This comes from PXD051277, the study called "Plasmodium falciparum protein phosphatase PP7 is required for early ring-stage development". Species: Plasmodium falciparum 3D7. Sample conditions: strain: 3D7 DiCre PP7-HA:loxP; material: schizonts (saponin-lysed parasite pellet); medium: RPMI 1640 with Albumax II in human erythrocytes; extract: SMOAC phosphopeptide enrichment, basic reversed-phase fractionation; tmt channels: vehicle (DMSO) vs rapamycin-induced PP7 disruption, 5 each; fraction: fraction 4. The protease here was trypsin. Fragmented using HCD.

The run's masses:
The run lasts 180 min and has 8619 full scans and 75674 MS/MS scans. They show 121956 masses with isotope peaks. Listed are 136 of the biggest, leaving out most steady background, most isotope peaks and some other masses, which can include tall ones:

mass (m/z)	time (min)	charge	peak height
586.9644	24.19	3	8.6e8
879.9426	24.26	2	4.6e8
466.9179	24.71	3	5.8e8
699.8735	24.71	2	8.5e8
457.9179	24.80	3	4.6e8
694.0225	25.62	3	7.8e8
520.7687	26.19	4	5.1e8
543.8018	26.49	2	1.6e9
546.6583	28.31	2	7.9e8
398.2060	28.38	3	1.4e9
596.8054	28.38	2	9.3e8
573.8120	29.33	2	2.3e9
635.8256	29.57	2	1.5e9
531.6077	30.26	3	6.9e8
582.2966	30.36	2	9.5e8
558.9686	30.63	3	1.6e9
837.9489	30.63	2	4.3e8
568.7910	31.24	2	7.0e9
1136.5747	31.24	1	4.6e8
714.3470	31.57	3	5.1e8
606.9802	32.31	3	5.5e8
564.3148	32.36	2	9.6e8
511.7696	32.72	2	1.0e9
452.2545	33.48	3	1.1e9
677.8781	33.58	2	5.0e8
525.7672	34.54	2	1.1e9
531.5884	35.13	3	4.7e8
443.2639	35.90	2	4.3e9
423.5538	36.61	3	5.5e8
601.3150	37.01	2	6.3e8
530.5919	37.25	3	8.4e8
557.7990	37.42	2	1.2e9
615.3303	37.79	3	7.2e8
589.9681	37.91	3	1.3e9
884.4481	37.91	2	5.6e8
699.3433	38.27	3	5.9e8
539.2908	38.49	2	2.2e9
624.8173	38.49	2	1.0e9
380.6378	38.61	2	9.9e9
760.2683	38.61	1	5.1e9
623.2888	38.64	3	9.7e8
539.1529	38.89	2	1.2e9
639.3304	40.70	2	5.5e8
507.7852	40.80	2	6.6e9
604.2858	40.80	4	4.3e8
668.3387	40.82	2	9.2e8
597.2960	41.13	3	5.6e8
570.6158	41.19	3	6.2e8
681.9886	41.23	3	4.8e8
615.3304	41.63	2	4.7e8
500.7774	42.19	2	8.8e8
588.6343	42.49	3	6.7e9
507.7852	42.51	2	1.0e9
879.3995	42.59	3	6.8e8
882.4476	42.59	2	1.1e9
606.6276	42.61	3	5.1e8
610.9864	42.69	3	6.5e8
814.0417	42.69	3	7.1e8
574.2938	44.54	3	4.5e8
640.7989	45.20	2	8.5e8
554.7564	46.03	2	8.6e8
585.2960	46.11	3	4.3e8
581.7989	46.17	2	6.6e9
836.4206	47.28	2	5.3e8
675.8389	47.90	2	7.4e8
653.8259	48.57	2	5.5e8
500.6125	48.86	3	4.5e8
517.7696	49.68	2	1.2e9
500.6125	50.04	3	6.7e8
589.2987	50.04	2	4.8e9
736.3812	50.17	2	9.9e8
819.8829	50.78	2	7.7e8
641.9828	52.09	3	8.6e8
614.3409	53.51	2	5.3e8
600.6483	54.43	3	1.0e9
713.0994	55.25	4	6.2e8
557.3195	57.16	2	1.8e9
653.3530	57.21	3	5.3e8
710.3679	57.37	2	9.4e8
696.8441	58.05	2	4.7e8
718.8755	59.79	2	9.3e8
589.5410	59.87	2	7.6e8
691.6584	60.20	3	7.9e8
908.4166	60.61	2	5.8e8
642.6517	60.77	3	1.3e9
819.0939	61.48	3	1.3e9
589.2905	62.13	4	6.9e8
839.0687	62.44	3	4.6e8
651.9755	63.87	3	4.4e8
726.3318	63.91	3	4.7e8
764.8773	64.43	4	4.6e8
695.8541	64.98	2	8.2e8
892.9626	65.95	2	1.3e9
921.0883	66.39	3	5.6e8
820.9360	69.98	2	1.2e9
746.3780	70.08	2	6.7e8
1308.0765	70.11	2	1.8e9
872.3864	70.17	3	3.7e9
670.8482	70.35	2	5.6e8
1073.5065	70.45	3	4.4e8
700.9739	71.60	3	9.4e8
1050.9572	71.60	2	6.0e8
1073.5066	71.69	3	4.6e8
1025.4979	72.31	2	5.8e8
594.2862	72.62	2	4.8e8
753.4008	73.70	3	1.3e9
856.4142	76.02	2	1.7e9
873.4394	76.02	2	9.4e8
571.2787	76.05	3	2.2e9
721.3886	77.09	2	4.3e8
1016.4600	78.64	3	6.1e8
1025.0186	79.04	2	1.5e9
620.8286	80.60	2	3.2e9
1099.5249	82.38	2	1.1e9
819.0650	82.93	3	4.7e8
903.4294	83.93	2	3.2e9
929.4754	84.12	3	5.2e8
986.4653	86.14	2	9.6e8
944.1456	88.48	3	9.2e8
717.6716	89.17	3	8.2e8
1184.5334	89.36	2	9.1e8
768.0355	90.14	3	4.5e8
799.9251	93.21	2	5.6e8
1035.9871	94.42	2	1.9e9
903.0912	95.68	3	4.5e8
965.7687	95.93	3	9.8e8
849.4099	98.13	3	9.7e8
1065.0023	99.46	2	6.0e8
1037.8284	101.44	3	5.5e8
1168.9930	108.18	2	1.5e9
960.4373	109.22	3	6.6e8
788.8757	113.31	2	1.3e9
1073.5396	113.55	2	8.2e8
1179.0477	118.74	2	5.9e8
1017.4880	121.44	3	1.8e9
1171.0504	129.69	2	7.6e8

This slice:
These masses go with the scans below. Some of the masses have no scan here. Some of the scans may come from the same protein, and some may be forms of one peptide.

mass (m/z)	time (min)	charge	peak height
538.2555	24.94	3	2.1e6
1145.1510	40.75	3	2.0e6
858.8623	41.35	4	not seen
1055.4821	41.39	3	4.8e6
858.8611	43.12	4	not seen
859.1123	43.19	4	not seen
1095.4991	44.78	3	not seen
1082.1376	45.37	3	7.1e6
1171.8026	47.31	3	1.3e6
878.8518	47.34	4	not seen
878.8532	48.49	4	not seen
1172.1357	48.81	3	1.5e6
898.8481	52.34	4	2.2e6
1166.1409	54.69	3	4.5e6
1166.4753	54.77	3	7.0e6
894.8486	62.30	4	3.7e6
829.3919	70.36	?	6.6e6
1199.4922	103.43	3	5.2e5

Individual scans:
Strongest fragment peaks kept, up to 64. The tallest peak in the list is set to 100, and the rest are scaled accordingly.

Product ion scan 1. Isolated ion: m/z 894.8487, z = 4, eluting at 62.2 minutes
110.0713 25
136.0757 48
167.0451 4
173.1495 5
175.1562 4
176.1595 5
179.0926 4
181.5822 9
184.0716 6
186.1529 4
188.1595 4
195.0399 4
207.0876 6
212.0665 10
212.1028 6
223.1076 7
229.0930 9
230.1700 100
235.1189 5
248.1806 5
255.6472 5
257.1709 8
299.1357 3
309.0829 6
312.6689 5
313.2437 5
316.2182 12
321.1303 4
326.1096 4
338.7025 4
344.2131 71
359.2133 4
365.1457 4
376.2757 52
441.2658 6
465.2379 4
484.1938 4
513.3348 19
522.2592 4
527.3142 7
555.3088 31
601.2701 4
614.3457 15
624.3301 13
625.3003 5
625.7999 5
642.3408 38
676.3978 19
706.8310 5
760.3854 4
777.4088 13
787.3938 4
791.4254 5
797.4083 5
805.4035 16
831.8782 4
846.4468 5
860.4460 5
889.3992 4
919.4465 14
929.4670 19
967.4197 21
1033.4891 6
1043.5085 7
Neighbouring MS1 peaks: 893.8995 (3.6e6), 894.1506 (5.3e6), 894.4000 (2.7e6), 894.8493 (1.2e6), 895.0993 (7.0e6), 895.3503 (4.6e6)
Peptide call: [TMT6plex]-NPNSYNNNNNMNSYYS[Phospho]HNS[Phospho]S[Phospho]DYHK[TMT6plex]
Conf.: very weak, 15%
Could also be: [TMT6plex]-NPNSYNNNNNMNSYY[Phospho]SHNS[Phospho]S[Phospho]DYHK[TMT6plex] [very weak, 10%]; [TMT6plex]-NPNSYNNNNNMNSY[Phospho]YSHNS[Phospho]S[Phospho]DYHK[TMT6plex] [very weak, 10%]; [TMT6plex]-NPNSYNNNNNMNS[Phospho]YYSHNS[Phospho]S[Phospho]DYHK[TMT6plex] [very weak, 10%]
Source protein: Protein DOP1 homolog PFC0245c (PFC0245c, O97239), if the peptide is right
Identified fragments, assuming the first: 230.1700 is cleaved tag, 344.2131 is b1, 376.2757 is y1, 136.0757 is imm. Y, 642.3408 is b4, 555.3088 is b3, 110.0713 is imm. H, 513.3348 is y2, 676.3978 is y3, 805.4035 is b5, 614.3457 is a4, 919.4465 is b6, 777.4088 is a5, 624.3301 is b4-H2O, 316.2182 is a1, 229.0930 is int NN, 257.1709 is y2++, 527.3142 is a3, 1033.4891 is b7, 441.2658 is b2, 212.1028 is int PN, 860.4460 is y5-H3PO4, 791.4254 is y4, 338.7025 is y3++, 787.3938 is b5-H2O, 365.1457 is int NSY, 299.1357 is int PNS

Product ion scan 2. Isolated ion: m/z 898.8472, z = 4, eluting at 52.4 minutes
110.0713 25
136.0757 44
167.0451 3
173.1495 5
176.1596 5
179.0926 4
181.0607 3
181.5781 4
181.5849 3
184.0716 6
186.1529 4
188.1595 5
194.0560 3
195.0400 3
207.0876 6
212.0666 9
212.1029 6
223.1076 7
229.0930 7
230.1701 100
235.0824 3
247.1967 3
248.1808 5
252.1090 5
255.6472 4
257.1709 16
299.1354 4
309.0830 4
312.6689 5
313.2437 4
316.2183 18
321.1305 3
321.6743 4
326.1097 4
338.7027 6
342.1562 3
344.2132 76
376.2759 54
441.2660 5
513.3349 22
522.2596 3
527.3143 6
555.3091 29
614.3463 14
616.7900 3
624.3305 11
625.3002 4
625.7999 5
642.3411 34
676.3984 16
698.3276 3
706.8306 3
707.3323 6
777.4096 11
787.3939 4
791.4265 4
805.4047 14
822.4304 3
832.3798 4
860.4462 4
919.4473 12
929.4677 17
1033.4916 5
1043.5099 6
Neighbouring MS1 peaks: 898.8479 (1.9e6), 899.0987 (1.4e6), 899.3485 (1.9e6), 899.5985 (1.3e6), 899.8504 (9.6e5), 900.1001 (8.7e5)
Peptide call: [TMT6plex]-NPNSYNNNNNM[Oxidation]NSYYS[Phospho]HNS[Phospho]S[Phospho]DYHK[TMT6plex]
Conf.: very weak, 15%
Could also be: [TMT6plex]-NPNSYNNNNNM[Oxidation]NSYY[Phospho]SHNS[Phospho]S[Phospho]DYHK[TMT6plex] [very weak, 10%]; [TMT6plex]-NPNSYNNNNNM[Oxidation]NSY[Phospho]YSHNS[Phospho]S[Phospho]DYHK[TMT6plex] [very weak, 10%]; [TMT6plex]-NPNSYNNNNNM[Oxidation]NS[Phospho]YYSHNS[Phospho]S[Phospho]DYHK[TMT6plex] [very weak, 10%]
Source protein: Protein DOP1 homolog PFC0245c (PFC0245c, O97239), if the peptide is right
Identified fragments, assuming the first: 230.1701 is cleaved tag, 344.2132 is b1, 376.2759 is y1, 136.0757 is imm. Y, 642.3411 is b4, 555.3091 is b3, 110.0713 is imm. H, 513.3349 is y2, 316.2183 is a1, 257.1709 is y2++, 676.3984 is y3, 614.3463 is a4, 805.4047 is b5, 919.4473 is b6, 624.3305 is b4-H2O, 777.4096 is a5, 229.0930 is int NN, 527.3143 is a3, 212.1029 is int PN, 338.7027 is y3++, 1033.4916 is b7, 441.2660 is b2, 252.1090 is int HN, 787.3939 is b5-H2O, 860.4462 is y5-H3PO4, 299.1354 is int PNS, 791.4265 is y4

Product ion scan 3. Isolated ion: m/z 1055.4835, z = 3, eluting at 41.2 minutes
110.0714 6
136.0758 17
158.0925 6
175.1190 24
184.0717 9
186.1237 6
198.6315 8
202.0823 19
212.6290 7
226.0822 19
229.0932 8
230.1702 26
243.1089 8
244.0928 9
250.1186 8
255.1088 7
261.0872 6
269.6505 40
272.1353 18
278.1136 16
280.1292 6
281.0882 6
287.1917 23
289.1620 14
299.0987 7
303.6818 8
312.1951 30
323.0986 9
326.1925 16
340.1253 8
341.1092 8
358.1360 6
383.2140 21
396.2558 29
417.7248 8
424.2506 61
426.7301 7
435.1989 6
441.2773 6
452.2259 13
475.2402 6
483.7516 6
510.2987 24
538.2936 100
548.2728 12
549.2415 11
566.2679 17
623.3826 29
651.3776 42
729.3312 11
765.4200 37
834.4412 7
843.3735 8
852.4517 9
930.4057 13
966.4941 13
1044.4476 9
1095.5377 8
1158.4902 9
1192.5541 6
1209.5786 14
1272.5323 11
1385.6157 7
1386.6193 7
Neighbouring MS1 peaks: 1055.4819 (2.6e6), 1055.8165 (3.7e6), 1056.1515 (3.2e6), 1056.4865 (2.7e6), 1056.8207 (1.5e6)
Peptide call: [TMT6plex]-GHNINSNENVNQNDLNNNSNYNYNR
Conf.: very strong, 99%
Source protein: Protein DOP1 homolog PFC0245c (PFC0245c, O97239)
Identified fragments: 538.2936 is b3, 424.2506 is b2, 651.3776 is b4, 269.6505 is b3++, 765.4200 is b5, 396.2558 is a2, 623.3826 is a4, 230.1702 is cleaved tag, 510.2987 is a3, 175.1190 is y1, 287.1917 is b1, 383.2140 is b5++, 202.0823 is int NS, 226.0822 is int NE-H2O, 272.1353 is y2-NH3, 566.2679 is y4, 136.0758 is imm. Y, 326.1925 is b4++, 278.1136 is int NY, 289.1620 is y2, 1209.5786 is b9, 452.2259 is y3, 966.4941 is b7, 930.4057 is y7, 548.2728 is b8++, 729.3312 is y5, 1272.5323 is y10, 549.2415 is y4-NH3, 184.0717 is int NS-H2O, 852.4517 is b6, 1158.4902 is y9, 1044.4476 is y8, 244.0928 is int NE, 1095.5377 is b8, 243.1089 is int NQ, 250.1186 is int NY-CO, 843.3735 is y6, 417.7248 is b6-H2O++, 340.1253 is int NEN-H2O, 229.0932 is int NN, 426.7301 is b6++, 1386.6193 is y11 isotope, 1385.6157 is y11, 212.6290 is b2++, 834.4412 is b6-H2O, 435.1989 is y3-NH3, 158.0925 is y1-NH3, 1192.5541 is b9-NH3, 475.2402 is b7-NH3++, 110.0714 is imm. H, 483.7516 is b7++, 358.1360 is int NEN

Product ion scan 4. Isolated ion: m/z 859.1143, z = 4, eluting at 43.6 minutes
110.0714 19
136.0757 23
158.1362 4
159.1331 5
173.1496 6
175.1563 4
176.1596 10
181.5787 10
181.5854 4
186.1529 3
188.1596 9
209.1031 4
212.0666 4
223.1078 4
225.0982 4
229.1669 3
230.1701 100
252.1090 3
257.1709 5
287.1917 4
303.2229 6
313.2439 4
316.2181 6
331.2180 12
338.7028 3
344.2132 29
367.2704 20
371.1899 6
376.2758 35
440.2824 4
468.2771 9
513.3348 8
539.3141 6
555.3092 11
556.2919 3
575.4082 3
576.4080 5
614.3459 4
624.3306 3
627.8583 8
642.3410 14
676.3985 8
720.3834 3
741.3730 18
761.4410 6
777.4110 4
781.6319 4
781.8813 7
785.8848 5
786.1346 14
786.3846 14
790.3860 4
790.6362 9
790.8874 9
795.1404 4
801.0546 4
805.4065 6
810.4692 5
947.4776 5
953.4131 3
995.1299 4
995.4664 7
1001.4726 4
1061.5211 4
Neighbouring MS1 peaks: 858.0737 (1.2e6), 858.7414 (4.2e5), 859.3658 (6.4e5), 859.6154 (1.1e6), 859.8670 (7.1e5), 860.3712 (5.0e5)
Peptide call: [TMT6plex]-NPNSYNNNNNM[Oxidation]NSYYSHNS[Phospho]SDYHK[TMT6plex] at M+1
Conf.: weak, 45%
Could also be: [TMT6plex]-NPNSYNNNNNM[Oxidation]NSYYSHNSS[Phospho]DYHK[TMT6plex] at M+1 [weak, 40%]
Source protein: Protein DOP1 homolog PFC0245c (PFC0245c, O97239)
Identified fragments, assuming the first: 230.1701 is cleaved tag, 376.2758 is y1, 344.2132 is b1, 136.0757 is imm. Y, 110.0714 is imm. H, 642.3410 is b4, 555.3092 is b3, 513.3348 is y2, 676.3985 is y3, 316.2181 is a1, 805.4065 is b5, 257.1709 is y2++, 947.4776 is y6-H3PO4, 614.3459 is a4, 777.4110 is a5, 1061.5211 is y7-H3PO4, 624.3306 is b4-H2O, 338.7028 is y3++

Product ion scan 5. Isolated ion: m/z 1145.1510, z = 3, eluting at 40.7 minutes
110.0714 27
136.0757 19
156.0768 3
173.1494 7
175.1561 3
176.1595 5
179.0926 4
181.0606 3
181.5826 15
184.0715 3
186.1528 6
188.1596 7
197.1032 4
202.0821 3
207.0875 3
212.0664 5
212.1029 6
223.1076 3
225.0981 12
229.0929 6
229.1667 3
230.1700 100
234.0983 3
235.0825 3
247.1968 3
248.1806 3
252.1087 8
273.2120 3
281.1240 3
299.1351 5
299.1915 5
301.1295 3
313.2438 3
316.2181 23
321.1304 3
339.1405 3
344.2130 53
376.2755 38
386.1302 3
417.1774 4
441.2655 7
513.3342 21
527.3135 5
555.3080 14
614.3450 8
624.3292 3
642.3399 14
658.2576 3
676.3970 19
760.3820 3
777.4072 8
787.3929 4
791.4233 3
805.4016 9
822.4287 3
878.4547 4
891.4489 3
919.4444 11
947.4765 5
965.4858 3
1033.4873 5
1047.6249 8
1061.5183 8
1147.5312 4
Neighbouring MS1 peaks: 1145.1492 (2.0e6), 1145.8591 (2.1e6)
Peptide call: [TMT6plex]-NPNSYNNNNNM[Oxidation]NSYYSHNS[Phospho]SDYHK[TMT6plex] at M+1
Conf.: moderate, 65%
Could also be: [TMT6plex]-NPNSYNNNNNM[Oxidation]NSYYS[Phospho]HNSSDYHK[TMT6plex] at M+1 [very weak, 10%]; [TMT6plex]-NPNSYNNNNNM[Oxidation]NS[Phospho]YYSHNSSDYHK[TMT6plex] at M+1 [very weak, 10%]; [TMT6plex]-NPNSYNNNNNM[Oxidation]NSYY[Phospho]SHNSSDYHK[TMT6plex] at M+1 [very weak, 5%]
Source protein: Protein DOP1 homolog PFC0245c (PFC0245c, O97239)
Identified fragments, assuming the first: 230.1700 is cleaved tag, 344.2130 is b1, 376.2755 is y1, 110.0714 is imm. H, 316.2181 is a1, 513.3342 is y2, 676.3970 is y3, 136.0757 is imm. Y, 642.3399 is b4, 555.3080 is b3, 225.0981 is int SH, 919.4444 is b6, 805.4016 is b5, 1061.5183 is y7-H3PO4, 614.3450 is a4, 252.1087 is int HN, 777.4072 is a5, 441.2655 is b2, 229.0929 is int NN, 212.1029 is int PN, 299.1351 is int PNS, 947.4765 is y6-H3PO4, 527.3135 is a3, 1033.4873 is b7, 1147.5312 is b8, 197.1032 is int SH-CO, 787.3929 is b5-H2O, 878.4547 is y5, 301.1295 is int YH, 281.1240 is int PNS-H2O, 207.0875 is int SH-H2O, 791.4233 is y4, 339.1405 is int SHN, 624.3292 is b4-H2O, 184.0715 is int NS-H2O, 202.0821 is int NS, 891.4489 is a6, 321.1304 is int SHN-H2O

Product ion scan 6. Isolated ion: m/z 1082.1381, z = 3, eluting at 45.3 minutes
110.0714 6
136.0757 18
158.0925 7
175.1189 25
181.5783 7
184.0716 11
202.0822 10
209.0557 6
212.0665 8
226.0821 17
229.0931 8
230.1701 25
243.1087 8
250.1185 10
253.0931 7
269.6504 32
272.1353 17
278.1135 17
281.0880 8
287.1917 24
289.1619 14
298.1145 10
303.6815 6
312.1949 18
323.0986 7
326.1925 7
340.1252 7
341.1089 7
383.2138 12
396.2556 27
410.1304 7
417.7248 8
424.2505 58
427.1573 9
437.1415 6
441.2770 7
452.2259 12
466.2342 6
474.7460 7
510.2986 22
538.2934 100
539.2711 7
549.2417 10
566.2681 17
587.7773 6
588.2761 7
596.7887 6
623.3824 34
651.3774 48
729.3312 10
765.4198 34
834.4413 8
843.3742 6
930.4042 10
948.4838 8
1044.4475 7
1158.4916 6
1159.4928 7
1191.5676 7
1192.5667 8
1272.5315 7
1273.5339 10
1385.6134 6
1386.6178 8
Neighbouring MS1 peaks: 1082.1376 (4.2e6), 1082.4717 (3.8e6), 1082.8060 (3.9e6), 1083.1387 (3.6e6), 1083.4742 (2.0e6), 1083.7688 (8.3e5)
Relative to scan 3, the neutral mass is about 79.96 Da heavier. Shared peaks include scan 3's y4, y5, y6, y7, y8, y9, y10 and y11.
Peptide call: [TMT6plex]-GHNINS[Phospho]NENVNQNDLNNNSNYNYNR
Conf.: very strong, 99%
Source protein: Protein DOP1 homolog PFC0245c (PFC0245c, O97239)
Identified fragments: 538.2934 is b3, 424.2505 is b2, 651.3774 is b4, 623.3824 is a4, 765.4198 is b5, 269.6504 is b3++, 396.2556 is a2, 230.1701 is cleaved tag, 175.1189 is y1, 287.1917 is b1, 510.2986 is a3, 136.0757 is imm. Y, 566.2681 is y4, 278.1135 is int NY, 272.1353 is y2-NH3, 289.1619 is y2, 452.2259 is y3, 383.2138 is b5++, 184.0716 is int NS-H2O, 729.3312 is y5, 202.0822 is int NS, 549.2417 is y4-NH3, 930.4042 is y7, 250.1185 is int NY-CO, 1273.5339 is y10 isotope, 834.4413 is b6-H3PO4, 948.4838 is b7-H3PO4, 1192.5667 is b9-H3PO4 isotope, 243.1087 is int NQ, 229.0931 is int NN, 1386.6178 is y11 isotope, 417.7248 is b6-H3PO4++, 326.1925 is b4++, 1191.5676 is b9-H3PO4, 158.0925 is y1-NH3, 474.7460 is b7-H3PO4++, 1159.4928 is y9 isotope, 539.2711 is b8-H3PO4++, 1272.5315 is y10, 1044.4475 is y8, 1158.4916 is y9, 110.0714 is imm. H, 843.3742 is y6, 1385.6134 is y11

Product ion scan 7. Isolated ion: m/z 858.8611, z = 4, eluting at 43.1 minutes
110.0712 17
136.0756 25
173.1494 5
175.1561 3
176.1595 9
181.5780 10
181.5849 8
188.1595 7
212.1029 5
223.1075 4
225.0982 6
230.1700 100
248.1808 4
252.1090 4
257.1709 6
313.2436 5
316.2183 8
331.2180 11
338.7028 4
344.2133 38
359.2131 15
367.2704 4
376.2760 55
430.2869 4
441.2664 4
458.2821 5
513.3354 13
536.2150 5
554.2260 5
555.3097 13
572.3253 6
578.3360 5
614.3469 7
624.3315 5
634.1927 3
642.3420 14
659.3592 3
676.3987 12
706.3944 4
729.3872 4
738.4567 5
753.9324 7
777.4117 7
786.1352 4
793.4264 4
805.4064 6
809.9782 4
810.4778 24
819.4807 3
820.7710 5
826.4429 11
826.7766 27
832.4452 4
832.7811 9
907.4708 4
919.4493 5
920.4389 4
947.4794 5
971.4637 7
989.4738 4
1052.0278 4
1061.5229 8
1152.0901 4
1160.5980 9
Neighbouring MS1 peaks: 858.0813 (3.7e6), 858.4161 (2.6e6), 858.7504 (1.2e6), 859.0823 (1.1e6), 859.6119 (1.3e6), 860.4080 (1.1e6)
Peptide call: [TMT6plex]-NPNSYNNNNNM[Oxidation]NSYYSHNS[Phospho]SDYHK[TMT6plex]
Conf.: weak, 45%
Could also be: [TMT6plex]-NPNSYNNNNNM[Oxidation]NSYYSHNSS[Phospho]DYHK[TMT6plex] [weak, 40%]
Source protein: Protein DOP1 homolog PFC0245c (PFC0245c, O97239)
Identified fragments, assuming the first: 230.1700 is cleaved tag, 376.2760 is y1, 344.2133 is b1, 136.0756 is imm. Y, 110.0712 is imm. H, 642.3420 is b4, 555.3097 is b3, 513.3354 is y2, 676.3987 is y3, 1061.5229 is y7-H3PO4, 316.2183 is a1, 614.3469 is a4, 777.4117 is a5, 257.1709 is y2++, 805.4064 is b5, 947.4794 is y6-H3PO4, 624.3315 is b4-H2O, 919.4493 is b6, 338.7028 is y3++, 441.2664 is b2

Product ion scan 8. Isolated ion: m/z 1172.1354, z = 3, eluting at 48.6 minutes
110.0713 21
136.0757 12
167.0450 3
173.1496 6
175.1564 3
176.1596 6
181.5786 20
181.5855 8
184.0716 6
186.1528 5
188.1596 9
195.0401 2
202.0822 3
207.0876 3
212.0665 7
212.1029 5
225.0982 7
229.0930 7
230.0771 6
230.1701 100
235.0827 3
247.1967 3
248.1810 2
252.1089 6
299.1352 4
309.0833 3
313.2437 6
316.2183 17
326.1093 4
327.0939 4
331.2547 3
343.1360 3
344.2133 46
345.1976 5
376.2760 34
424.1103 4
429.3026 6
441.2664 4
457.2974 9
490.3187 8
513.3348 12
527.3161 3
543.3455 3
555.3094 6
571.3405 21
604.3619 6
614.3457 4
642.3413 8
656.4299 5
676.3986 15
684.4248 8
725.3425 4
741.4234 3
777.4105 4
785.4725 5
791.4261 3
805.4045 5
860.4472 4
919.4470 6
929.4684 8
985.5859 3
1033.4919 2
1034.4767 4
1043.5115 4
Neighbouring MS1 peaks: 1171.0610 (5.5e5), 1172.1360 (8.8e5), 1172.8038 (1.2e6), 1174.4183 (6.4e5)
Peptide call: [TMT6plex]-NPNSYNNNNNM[Oxidation]NSYYSHNS[Phospho]S[Phospho]DYHK[TMT6plex] at M+2
Conf.: very weak, 15%
Could also be: [TMT6plex]-NPNSYNNNNNM[Oxidation]N[Deamidated]S[Phospho]Y[Phospho]YSHNSSDYHK[TMT6plex] at M+1 [very weak, 5%]; [TMT6plex]-NPNSYNNNNNM[Oxidation]NSYYS[Phospho]HNSS[Phospho]DYHK[TMT6plex] at M+2 [very weak, 5%]; [TMT6plex]-NPNSYNNNNN[Deamidated]M[Oxidation]NS[Phospho]Y[Phospho]YSHNSSDYHK[TMT6plex] at M+1 [very weak, 5%]
Source protein: Protein DOP1 homolog PFC0245c (PFC0245c, O97239), if the peptide is right
Identified fragments, assuming the first: 230.1701 is cleaved tag, 344.2133 is b1, 376.2760 is y1, 110.0713 is imm. H, 316.2183 is a1, 676.3986 is y3, 513.3348 is y2, 136.0757 is imm. Y, 642.3413 is b4, 919.4470 is b6, 555.3094 is b3, 805.4045 is b5, 614.3457 is a4, 441.2664 is b2, 299.1352 is int PNS, 777.4105 is a5, 860.4472 is y5-H3PO4, 791.4261 is y4, 343.1360 is int NNN, 527.3161 is a3, 1033.4919 is b7

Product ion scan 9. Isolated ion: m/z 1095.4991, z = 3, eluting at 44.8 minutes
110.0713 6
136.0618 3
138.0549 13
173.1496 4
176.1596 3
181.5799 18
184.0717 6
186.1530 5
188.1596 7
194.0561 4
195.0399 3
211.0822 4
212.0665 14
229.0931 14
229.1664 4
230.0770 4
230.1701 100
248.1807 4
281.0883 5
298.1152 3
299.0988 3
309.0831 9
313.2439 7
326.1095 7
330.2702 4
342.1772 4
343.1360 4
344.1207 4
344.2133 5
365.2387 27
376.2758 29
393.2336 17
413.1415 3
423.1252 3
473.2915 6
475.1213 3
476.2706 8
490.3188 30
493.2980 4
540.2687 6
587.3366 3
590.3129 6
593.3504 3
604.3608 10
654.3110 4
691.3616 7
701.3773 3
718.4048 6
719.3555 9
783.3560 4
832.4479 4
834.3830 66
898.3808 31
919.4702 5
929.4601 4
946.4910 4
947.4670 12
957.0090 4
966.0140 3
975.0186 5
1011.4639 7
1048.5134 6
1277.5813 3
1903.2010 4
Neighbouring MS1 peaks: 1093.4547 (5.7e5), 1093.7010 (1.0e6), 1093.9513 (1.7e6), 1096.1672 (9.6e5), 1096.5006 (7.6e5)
Peptide call: [TMT6plex]-YM[Oxidation]NEDITNNNNNINNNSNNNNNNK[TMT6plex]
Conf.: very strong, 99%
Source protein: Protein DOP1 homolog PFC0245c (PFC0245c, O97239)
Identified fragments: 230.1701 is cleaved tag, 834.3830 is b5-CH4SO, 898.3808 is b5, 490.3188 is y2, 376.2758 is y1, 365.2387 is a1, 393.2336 is b1, 947.4670 is b6-CH4SO, 604.3608 is y3, 719.3555 is b4-CH4SO, 476.2706 is b2-CH4SO, 1011.4639 is b6, 718.4048 is y4, 1048.5134 is b7-CH4SO, 590.3129 is b3-CH4SO, 540.2687 is b2, 473.2915 is y2-NH3, 832.4479 is y5, 929.4601 is y6-NH3, 783.3560 is b4, 343.1360 is int NNN, 654.3110 is b3, 342.1772 is int NNI, 946.4910 is y6, 701.3773 is y4-NH3, 587.3366 is y3-NH3

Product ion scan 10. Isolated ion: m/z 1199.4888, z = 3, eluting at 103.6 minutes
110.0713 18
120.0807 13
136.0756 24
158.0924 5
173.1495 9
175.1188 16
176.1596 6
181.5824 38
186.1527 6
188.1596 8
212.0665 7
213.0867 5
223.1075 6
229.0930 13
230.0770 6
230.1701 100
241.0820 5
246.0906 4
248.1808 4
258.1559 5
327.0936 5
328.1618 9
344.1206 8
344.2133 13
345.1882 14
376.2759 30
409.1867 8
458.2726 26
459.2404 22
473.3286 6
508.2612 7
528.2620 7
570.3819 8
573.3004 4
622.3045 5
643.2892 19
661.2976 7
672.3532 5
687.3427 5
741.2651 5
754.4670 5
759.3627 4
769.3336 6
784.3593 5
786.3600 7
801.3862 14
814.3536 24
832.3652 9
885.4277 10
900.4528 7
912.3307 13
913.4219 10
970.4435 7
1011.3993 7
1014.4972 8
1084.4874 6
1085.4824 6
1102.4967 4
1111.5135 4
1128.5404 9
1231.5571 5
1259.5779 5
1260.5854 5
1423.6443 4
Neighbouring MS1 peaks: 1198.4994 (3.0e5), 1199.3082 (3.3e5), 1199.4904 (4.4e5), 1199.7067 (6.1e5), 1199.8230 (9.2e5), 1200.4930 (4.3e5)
Peptide call: [TMT6plex]-NDS[Phospho]DGNVGNFDNNSTYSYMNNVNNDISM[Oxidation]R
Conf.: strong, 90%
Source protein: Protein DOP1 homolog PFC0245c (PFC0245c, O97239)
Identified fragments: 230.1701 is cleaved tag, 458.2726 is y4-CH4SO, 814.3536 is b6-H3PO4, 136.0756 is imm. Y, 459.2404 is b2, 643.2892 is b4-H3PO4, 175.1188 is y1, 345.1882 is y3-CH4SO, 801.3862 is y7-CH4SO, 120.0807 is imm. F, 912.3307 is b6, 344.2133 is b1, 913.4219 is b7-H3PO4, 1128.5404 is y10-CH4SO, 328.1618 is int NNV, 409.1867 is y3, 344.1206 is int DNN, 1014.4972 is y9-CH4SO, 528.2620 is b3-H3PO4, 900.4528 is y8-CH4SO, 970.4435 is b8-H3PO4, 1011.3993 is b7, 1085.4824 is b9-H3PO4 isotope, 1084.4874 is b9-H3PO4, 1260.5854 is y11-CH4SO isotope, 158.0924 is y1-NH3, 687.3427 is y6-CH4SO, 741.2651 is b4, 1259.5779 is y11-CH4SO, 1231.5571 is b10-H3PO4, 258.1559 is y2-CH4SO, 573.3004 is y5-CH4SO

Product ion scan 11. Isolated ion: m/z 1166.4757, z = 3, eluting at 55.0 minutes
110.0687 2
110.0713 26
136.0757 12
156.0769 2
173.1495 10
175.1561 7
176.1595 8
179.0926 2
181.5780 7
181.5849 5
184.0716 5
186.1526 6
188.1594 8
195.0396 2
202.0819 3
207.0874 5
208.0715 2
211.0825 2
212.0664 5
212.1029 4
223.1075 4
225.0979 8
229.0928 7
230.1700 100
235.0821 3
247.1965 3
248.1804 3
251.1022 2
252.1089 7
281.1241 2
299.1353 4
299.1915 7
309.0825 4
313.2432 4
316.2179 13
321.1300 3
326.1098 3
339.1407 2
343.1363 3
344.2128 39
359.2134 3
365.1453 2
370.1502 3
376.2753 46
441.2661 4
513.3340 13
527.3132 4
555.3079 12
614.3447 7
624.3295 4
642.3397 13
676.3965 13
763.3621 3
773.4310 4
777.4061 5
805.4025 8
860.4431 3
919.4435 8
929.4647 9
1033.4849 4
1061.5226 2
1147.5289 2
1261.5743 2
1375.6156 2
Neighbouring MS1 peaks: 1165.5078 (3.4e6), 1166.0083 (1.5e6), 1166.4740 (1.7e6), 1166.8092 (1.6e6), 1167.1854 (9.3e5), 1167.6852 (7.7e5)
Peptide call: [TMT6plex]-NPNSYNNNNNMNSYYS[Phospho]HNSS[Phospho]DYHK[TMT6plex] at M+1
Conf.: very weak, 20%
Could also be: [TMT6plex]-NPNSYNNNNNMNSYY[Phospho]SHNSS[Phospho]DYHK[TMT6plex] at M+1 [very weak, 20%]; [TMT6plex]-NPNSYNNNNNMNSY[Phospho]YSHNSS[Phospho]DYHK[TMT6plex] at M+1 [very weak, 15%]; [TMT6plex]-NPNSYNNNNNMNS[Phospho]YYSHNSS[Phospho]DYHK[TMT6plex] at M+1 [very weak, 15%]
Source protein: Protein DOP1 homolog PFC0245c (PFC0245c, O97239), if the peptide is right
Identified fragments, assuming the first: 230.1700 is cleaved tag, 376.2753 is y1, 344.2128 is b1, 110.0713 is imm. H, 513.3340 is y2, 316.2179 is a1, 676.3965 is y3, 642.3397 is b4, 136.0757 is imm. Y, 555.3079 is b3, 919.4435 is b6, 805.4025 is b5, 252.1089 is int HN, 229.0928 is int NN, 614.3447 is a4, 184.0716 is int NS-H2O, 777.4061 is a5, 1033.4849 is b7, 441.2661 is b2, 299.1353 is int PNS, 624.3295 is b4-H2O, 527.3132 is a3, 223.1075 is int SY-CO, 212.1029 is int PN, 860.4431 is y5-H3PO4, 321.1300 is int HNS-H2O, 202.0819 is int NS, 343.1363 is int NNN, 365.1453 is int NSY, 339.1407 is int HNS, 1061.5226 is y7-H3PO4, 281.1241 is int PNS-H2O, 1375.6156 is b10, 251.1022 is int SY, 1147.5289 is b8, 1261.5743 is b9

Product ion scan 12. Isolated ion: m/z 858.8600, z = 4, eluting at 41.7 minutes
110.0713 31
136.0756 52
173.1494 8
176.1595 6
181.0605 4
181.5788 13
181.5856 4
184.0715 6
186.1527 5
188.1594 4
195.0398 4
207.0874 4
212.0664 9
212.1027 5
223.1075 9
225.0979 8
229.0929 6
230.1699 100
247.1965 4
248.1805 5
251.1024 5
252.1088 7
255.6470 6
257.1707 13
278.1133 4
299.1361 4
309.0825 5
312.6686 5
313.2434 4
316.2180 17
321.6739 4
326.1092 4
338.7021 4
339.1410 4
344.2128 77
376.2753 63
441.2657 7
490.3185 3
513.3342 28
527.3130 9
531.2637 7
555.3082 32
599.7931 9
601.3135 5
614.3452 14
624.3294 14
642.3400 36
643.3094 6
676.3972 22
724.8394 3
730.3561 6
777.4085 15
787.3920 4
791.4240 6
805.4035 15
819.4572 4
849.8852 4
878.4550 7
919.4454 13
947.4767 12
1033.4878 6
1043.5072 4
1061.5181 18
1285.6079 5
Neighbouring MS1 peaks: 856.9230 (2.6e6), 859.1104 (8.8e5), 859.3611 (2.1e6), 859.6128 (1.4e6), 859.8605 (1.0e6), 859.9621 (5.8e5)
Peptide call: [TMT6plex]-NPNSYNNNNNM[Oxidation]NSYYSHNS[Phospho]SDYHK[TMT6plex]
Conf.: strong, 85%
Source protein: Protein DOP1 homolog PFC0245c (PFC0245c, O97239)
Identified fragments: 230.1699 is cleaved tag, 344.2128 is b1, 376.2753 is y1, 136.0756 is imm. Y, 642.3400 is b4, 555.3082 is b3, 110.0713 is imm. H, 513.3342 is y2, 676.3972 is y3, 1061.5181 is y7-H3PO4, 316.2180 is a1, 777.4085 is a5, 805.4035 is b5, 614.3452 is a4, 624.3294 is b4-H2O, 919.4454 is b6, 257.1707 is y2++, 947.4767 is y6-H3PO4, 223.1075 is int SY-CO, 527.3130 is a3, 599.7931 is y8-H3PO4++, 225.0979 is int SH, 878.4550 is y5, 252.1088 is int HN, 531.2637 is y7-H3PO4++, 441.2657 is b2, 229.0929 is int NN, 1033.4878 is b7, 791.4240 is y4, 643.3094 is y9-H3PO4++, 212.1027 is int PN, 1285.6079 is y9-H3PO4, 251.1024 is int SY, 787.3920 is b5-H2O, 849.8852 is y12-H3PO4++, 339.1410 is int SHN, 207.0874 is int SH-H2O, 338.7021 is y3++, 278.1133 is int YN, 299.1361 is int PNS, 724.8394 is y10-H3PO4++

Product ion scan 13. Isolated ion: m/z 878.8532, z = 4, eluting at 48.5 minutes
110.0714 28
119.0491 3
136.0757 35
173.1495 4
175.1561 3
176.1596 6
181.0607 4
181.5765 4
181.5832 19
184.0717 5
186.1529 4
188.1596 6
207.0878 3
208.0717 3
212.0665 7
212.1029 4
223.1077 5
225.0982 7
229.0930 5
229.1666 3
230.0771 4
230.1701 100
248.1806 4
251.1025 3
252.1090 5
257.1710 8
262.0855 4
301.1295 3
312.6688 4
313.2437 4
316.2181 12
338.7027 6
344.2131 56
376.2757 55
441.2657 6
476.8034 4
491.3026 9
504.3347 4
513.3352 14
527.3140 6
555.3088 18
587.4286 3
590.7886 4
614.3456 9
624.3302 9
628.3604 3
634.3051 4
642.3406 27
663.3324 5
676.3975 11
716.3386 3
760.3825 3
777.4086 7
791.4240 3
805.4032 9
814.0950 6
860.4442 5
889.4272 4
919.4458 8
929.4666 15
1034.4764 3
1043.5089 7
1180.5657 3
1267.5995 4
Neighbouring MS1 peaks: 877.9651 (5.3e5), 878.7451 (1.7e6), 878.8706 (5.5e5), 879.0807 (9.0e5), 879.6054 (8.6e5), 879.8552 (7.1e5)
Peptide call: [TMT6plex]-NPNSYNNNNNM[Oxidation]NSYYSHNS[Phospho]S[Phospho]DYHK[TMT6plex]
Conf.: very weak, 20%
Could also be: [TMT6plex]-NPNSYNNNNNM[Oxidation]NSYYS[Phospho]HNSS[Phospho]DYHK[TMT6plex] [very weak, 10%]; [TMT6plex]-NPNSYNNNNNM[Oxidation]NSYY[Phospho]SHNSS[Phospho]DYHK[TMT6plex] [very weak, 10%]; [TMT6plex]-NPNSYNNNNNM[Oxidation]NSY[Phospho]YSHNSS[Phospho]DYHK[TMT6plex] [very weak, 10%]
Source protein: Protein DOP1 homolog PFC0245c (PFC0245c, O97239), if the peptide is right
Identified fragments, assuming the first: 230.1701 is cleaved tag, 344.2131 is b1, 376.2757 is y1, 136.0757 is imm. Y, 110.0714 is imm. H, 642.3406 is b4, 555.3088 is b3, 513.3352 is y2, 316.2181 is a1, 676.3975 is y3, 805.4032 is b5, 624.3302 is b4-H2O, 614.3456 is a4, 257.1710 is y2++, 919.4458 is b6, 777.4086 is a5, 225.0982 is int SH, 441.2657 is b2, 338.7027 is y3++, 527.3140 is a3, 252.1090 is int HN, 223.1077 is int SY-CO, 229.0930 is int NN, 860.4442 is y5-H3PO4, 212.1029 is int PN, 262.0855 is int NM[Oxidation], 301.1295 is int YH, 791.4240 is y4, 207.0878 is int SH-H2O, 251.1025 is int SY

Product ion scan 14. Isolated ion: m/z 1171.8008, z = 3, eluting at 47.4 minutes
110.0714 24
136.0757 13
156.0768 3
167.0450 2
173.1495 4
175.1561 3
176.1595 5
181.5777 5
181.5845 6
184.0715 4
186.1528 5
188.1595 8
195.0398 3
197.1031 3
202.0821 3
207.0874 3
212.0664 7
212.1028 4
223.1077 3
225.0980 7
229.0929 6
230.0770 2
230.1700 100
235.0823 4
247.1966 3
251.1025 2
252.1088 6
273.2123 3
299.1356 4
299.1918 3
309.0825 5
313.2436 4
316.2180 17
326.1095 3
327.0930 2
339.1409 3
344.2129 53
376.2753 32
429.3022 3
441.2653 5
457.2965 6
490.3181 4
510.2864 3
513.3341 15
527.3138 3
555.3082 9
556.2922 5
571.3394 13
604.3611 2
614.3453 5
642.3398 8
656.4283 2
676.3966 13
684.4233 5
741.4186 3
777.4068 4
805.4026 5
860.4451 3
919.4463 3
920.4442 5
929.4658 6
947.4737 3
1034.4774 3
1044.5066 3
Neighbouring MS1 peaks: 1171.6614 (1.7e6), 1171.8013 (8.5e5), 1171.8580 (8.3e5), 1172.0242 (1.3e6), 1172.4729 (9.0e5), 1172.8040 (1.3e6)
Peptide call: [TMT6plex]-NPNSYNN[Deamidated]NNNM[Oxidation]NS[Phospho]Y[Phospho]YSHNSSDYHK[TMT6plex]
Conf.: very weak, 20%
Could also be: [TMT6plex]-NPNSYNNNNNM[Oxidation]NSYYS[Phospho]HNSS[Phospho]DYHK[TMT6plex] at M+1 [very weak, 10%]; [TMT6plex]-NPNSYN[Deamidated]NNNNM[Oxidation]NS[Phospho]Y[Phospho]YSHNSSDYHK[TMT6plex] [very weak, 10%]; [TMT6plex]-NPNSYNNNNNM[Oxidation]NSYY[Phospho]SHNSS[Phospho]DYHK[TMT6plex] at M+1 [very weak, 5%]
Source protein: Protein DOP1 homolog PFC0245c (PFC0245c, O97239), if the peptide is right
Identified fragments, assuming the first: 230.1700 is cleaved tag, 344.2129 is b1, 376.2753 is y1, 110.0714 is imm. H, 316.2180 is a1, 513.3341 is y2, 136.0757 is imm. Y, 676.3966 is y3, 555.3082 is b3, 642.3398 is b4, 225.0980 is int SH, 252.1088 is int HN, 229.0929 is int NN, 805.4026 is b5, 614.3453 is a4, 441.2653 is b2, 777.4068 is a5, 184.0715 is int NS-H2O, 212.1028 is int PN, 299.1356 is int PNS, 202.0821 is int NS, 527.3138 is a3, 947.4737 is y6-H2O, 223.1077 is int SY-CO, 919.4463 is b6, 339.1409 is int SHN, 197.1031 is int SH-CO, 860.4451 is y5-H2O, 1034.4774 is b7, 207.0874 is int SH-H2O, 251.1025 is int SY, 230.0770 is int NN[Deamidated]

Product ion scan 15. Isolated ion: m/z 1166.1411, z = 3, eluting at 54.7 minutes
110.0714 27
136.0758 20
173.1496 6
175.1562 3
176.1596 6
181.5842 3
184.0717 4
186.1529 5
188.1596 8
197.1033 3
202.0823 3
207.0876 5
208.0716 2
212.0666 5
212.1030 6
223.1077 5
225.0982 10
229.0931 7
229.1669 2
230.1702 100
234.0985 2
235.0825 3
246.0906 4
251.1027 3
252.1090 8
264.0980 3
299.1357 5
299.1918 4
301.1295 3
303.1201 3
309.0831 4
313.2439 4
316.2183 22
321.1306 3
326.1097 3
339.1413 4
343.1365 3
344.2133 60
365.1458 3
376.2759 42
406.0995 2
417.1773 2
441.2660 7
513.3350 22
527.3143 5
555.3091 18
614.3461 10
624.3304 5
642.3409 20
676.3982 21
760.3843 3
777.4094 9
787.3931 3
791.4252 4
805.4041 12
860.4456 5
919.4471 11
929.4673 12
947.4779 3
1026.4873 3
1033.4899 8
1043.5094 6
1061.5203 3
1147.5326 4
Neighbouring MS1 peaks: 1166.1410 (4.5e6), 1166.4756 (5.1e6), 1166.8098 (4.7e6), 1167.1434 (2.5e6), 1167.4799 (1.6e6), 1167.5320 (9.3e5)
Peptide call: [TMT6plex]-NPNSYNNNNNMNSYYS[Phospho]HNSS[Phospho]DYHK[TMT6plex]
Conf.: very weak, 25%
Could also be: [TMT6plex]-NPNSYNNNNNMNSYY[Phospho]SHNSS[Phospho]DYHK[TMT6plex] [very weak, 20%]; [TMT6plex]-NPNSYNNNNNMNS[Phospho]YYSHNSS[Phospho]DYHK[TMT6plex] [very weak, 20%]; [TMT6plex]-NPNSYNNNNNMNSY[Phospho]YSHNSS[Phospho]DYHK[TMT6plex] [very weak, 20%]
Source protein: Protein DOP1 homolog PFC0245c (PFC0245c, O97239), if the peptide is right
Identified fragments, assuming the first: 230.1702 is cleaved tag, 344.2133 is b1, 376.2759 is y1, 110.0714 is imm. H, 316.2183 is a1, 513.3350 is y2, 676.3982 is y3, 642.3409 is b4, 136.0758 is imm. Y, 555.3091 is b3, 805.4041 is b5, 919.4471 is b6, 614.3461 is a4, 777.4094 is a5, 252.1090 is int HN, 1033.4899 is b7, 229.0931 is int NN, 441.2660 is b2, 212.1030 is int PN, 299.1357 is int PNS, 527.3143 is a3, 860.4456 is y5-H3PO4, 223.1077 is int SY-CO, 624.3304 is b4-H2O, 184.0717 is int NS-H2O, 1147.5326 is b8, 246.0906 is int NM, 791.4252 is y4, 339.1413 is int HNS, 321.1306 is int HNS-H2O, 202.0823 is int NS, 301.1295 is int YH, 787.3931 is b5-H2O, 947.4779 is y6-H3PO4, 343.1365 is int NNN, 365.1458 is int NSY, 251.1027 is int SY, 1061.5203 is y7-H3PO4

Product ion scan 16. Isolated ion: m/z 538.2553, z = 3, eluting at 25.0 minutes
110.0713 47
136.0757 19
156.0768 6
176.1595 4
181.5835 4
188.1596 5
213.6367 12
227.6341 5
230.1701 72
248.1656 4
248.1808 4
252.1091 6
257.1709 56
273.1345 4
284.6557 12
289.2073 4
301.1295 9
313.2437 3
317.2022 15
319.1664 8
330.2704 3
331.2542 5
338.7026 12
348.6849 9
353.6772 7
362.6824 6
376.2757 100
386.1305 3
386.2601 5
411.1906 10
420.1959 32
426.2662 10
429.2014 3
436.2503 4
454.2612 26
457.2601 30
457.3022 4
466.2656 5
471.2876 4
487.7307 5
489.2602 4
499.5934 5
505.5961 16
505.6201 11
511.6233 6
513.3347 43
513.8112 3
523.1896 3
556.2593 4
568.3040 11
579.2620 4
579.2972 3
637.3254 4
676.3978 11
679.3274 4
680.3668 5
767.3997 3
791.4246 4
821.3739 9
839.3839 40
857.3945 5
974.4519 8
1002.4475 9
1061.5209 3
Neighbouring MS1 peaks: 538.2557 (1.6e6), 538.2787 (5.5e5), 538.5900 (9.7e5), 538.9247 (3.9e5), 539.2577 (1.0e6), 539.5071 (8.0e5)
Relative to scan 12, the neutral mass is about 1819.67 Da lighter. Recurring here: scan 12's y1, y2, y2++, y3, y3++ and y4.
Peptide call: [TMT6plex]-SHNS[Phospho]SDYHK[TMT6plex]
Conf.: moderate, 80%
Could also be: [TMT6plex]-SHNSS[Phospho]DYHK[TMT6plex] [very weak, 15%]
Source protein: Protein DOP1 homolog PFC0245c (PFC0245c, O97239)
Identified fragments, assuming the first: 376.2757 is y1, 230.1701 is cleaved tag, 257.1709 is y2++, 110.0713 is imm. H, 513.3347 is y2, 839.3839 is b6-H3PO4, 420.1959 is b6-H3PO4++, 454.2612 is b2, 136.0757 is imm. Y, 505.5961 is precursor-H3PO4+++, 317.2022 is b1, 284.6557 is b3++, 338.7026 is y3++, 568.3040 is b3, 676.3978 is y3, 426.2662 is a2, 1002.4475 is b7-H3PO4, 301.1295 is int YH, 319.1664 is b4-H3PO4++, 252.1091 is int HN, 362.6824 is b5-H3PO4++, 227.6341 is b2++, 791.4246 is y4, 436.2503 is b2-H2O, 273.1345 is int YH-CO, 289.2073 is a1, 637.3254 is b4-H3PO4, 1061.5209 is y7-H3PO4

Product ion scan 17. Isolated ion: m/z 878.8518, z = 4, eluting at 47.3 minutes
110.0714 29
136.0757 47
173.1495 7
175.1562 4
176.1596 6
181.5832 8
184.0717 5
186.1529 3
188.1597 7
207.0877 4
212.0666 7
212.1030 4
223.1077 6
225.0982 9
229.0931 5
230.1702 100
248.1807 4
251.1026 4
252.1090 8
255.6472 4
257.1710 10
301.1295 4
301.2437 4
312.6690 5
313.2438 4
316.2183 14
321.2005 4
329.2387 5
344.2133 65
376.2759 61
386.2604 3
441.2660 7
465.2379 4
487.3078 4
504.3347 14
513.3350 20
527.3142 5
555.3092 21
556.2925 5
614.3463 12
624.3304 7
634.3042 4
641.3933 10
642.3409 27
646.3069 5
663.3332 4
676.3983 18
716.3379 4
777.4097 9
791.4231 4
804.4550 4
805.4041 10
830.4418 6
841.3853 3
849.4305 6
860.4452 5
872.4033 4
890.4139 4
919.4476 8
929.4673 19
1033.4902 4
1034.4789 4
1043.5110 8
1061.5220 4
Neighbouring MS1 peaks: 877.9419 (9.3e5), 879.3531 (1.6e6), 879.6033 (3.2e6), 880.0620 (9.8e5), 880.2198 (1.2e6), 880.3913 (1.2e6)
Peptide call: [TMT6plex]-NPNSYNNNNNM[Oxidation]NSYY[Phospho]SHNSS[Phospho]DYHK[TMT6plex]
Conf.: very weak, 15%
Could also be: [TMT6plex]-NPNSYNNNNNM[Oxidation]NSYYS[Phospho]HNSS[Phospho]DYHK[TMT6plex] [very weak, 15%]; [TMT6plex]-NPNSYNNNNNM[Oxidation]NSY[Phospho]YSHNSS[Phospho]DYHK[TMT6plex] [very weak, 15%]; [TMT6plex]-NPNSYNNNNNM[Oxidation]NS[Phospho]YYSHNSS[Phospho]DYHK[TMT6plex] [very weak, 15%]
Source protein: Protein DOP1 homolog PFC0245c (PFC0245c, O97239), if the peptide is right
Identified fragments, assuming the first: 230.1702 is cleaved tag, 344.2133 is b1, 376.2759 is y1, 136.0757 is imm. Y, 110.0714 is imm. H, 642.3409 is b4, 555.3092 is b3, 513.3350 is y2, 676.3983 is y3, 316.2183 is a1, 614.3463 is a4, 257.1710 is y2++, 805.4041 is b5, 225.0982 is int SH, 777.4097 is a5, 252.1090 is int HN, 919.4476 is b6, 624.3304 is b4-H2O, 441.2660 is b2, 223.1077 is int SY-CO, 860.4452 is y5-H3PO4, 527.3142 is a3, 229.0931 is int NN, 212.1030 is int PN, 1033.4902 is b7, 251.1026 is int SY, 207.0877 is int SH-H2O, 301.1295 is int YH, 1061.5220 is y7-H3PO4, 791.4231 is y4

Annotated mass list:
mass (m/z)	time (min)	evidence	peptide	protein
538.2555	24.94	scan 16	[TMT6plex]-SHNS[Phospho]SDYHK[TMT6plex] (site uncertain)	PFC0245c
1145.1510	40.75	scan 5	[TMT6plex]-NPNSYNNNNNM[Oxidation]NSYYSHNS[Phospho]SDYHK[TMT6plex] at M+1 (site uncertain)	PFC0245c
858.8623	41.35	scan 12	[TMT6plex]-NPNSYNNNNNM[Oxidation]NSYYSHNS[Phospho]SDYHK[TMT6plex]	PFC0245c
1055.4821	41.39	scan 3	[TMT6plex]-GHNINSNENVNQNDLNNNSNYNYNR	PFC0245c
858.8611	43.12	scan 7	[TMT6plex]-NPNSYNNNNNM[Oxidation]NSYYSHNS[Phospho]SDYHK[TMT6plex] (site uncertain)	PFC0245c
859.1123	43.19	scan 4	[TMT6plex]-NPNSYNNNNNM[Oxidation]NSYYSHNS[Phospho]SDYHK[TMT6plex] at M+1 (site uncertain)	PFC0245c
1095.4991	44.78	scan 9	[TMT6plex]-YM[Oxidation]NEDITNNNNNINNNSNNNNNNK[TMT6plex]	PFC0245c
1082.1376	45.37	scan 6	[TMT6plex]-GHNINS[Phospho]NENVNQNDLNNNSNYNYNR	PFC0245c
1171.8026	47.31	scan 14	[TMT6plex]-NPNSYNN[Deamidated]NNNM[Oxidation]NS[Phospho]Y[Phospho]YSHNSSDYHK[TMT6plex] (only a guess)	PFC0245c, if the peptide is right
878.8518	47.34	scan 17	[TMT6plex]-NPNSYNNNNNM[Oxidation]NSYY[Phospho]SHNSS[Phospho]DYHK[TMT6plex] (only a guess)	PFC0245c, if the peptide is right
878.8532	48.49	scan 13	[TMT6plex]-NPNSYNNNNNM[Oxidation]NSYYSHNS[Phospho]S[Phospho]DYHK[TMT6plex] (only a guess)	PFC0245c, if the peptide is right
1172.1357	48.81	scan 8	[TMT6plex]-NPNSYNNNNNM[Oxidation]NSYYSHNS[Phospho]S[Phospho]DYHK[TMT6plex] at M+2 (only a guess)	PFC0245c, if the peptide is right
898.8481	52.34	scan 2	[TMT6plex]-NPNSYNNNNNM[Oxidation]NSYYS[Phospho]HNS[Phospho]S[Phospho]DYHK[TMT6plex] (only a guess)	PFC0245c, if the peptide is right
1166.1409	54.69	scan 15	[TMT6plex]-NPNSYNNNNNMNSYYS[Phospho]HNSS[Phospho]DYHK[TMT6plex] (only a guess)	PFC0245c, if the peptide is right
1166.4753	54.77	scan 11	[TMT6plex]-NPNSYNNNNNMNSYYS[Phospho]HNSS[Phospho]DYHK[TMT6plex] at M+1 (only a guess)	PFC0245c, if the peptide is right
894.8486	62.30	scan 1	[TMT6plex]-NPNSYNNNNNMNSYYS[Phospho]HNS[Phospho]S[Phospho]DYHK[TMT6plex] (only a guess)	PFC0245c, if the peptide is right
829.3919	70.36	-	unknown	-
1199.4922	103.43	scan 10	[TMT6plex]-NDS[Phospho]DGNVGNFDNNSTYSYMNNVNNDISM[Oxidation]R	PFC0245c

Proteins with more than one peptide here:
- Scans 3, 4, 5, 6, 7, 9, 10, 12 and 16: 5 peptides of Protein DOP1 homolog PFC0245c (PFC0245c, O97239). These scans cover residues 1355-1378, 2190-2214, 2268-2291 and 2321-2349 of its 3933 residues. Scans 1, 2, 8, 11, 13, 14, 15 and 17 may belong here too.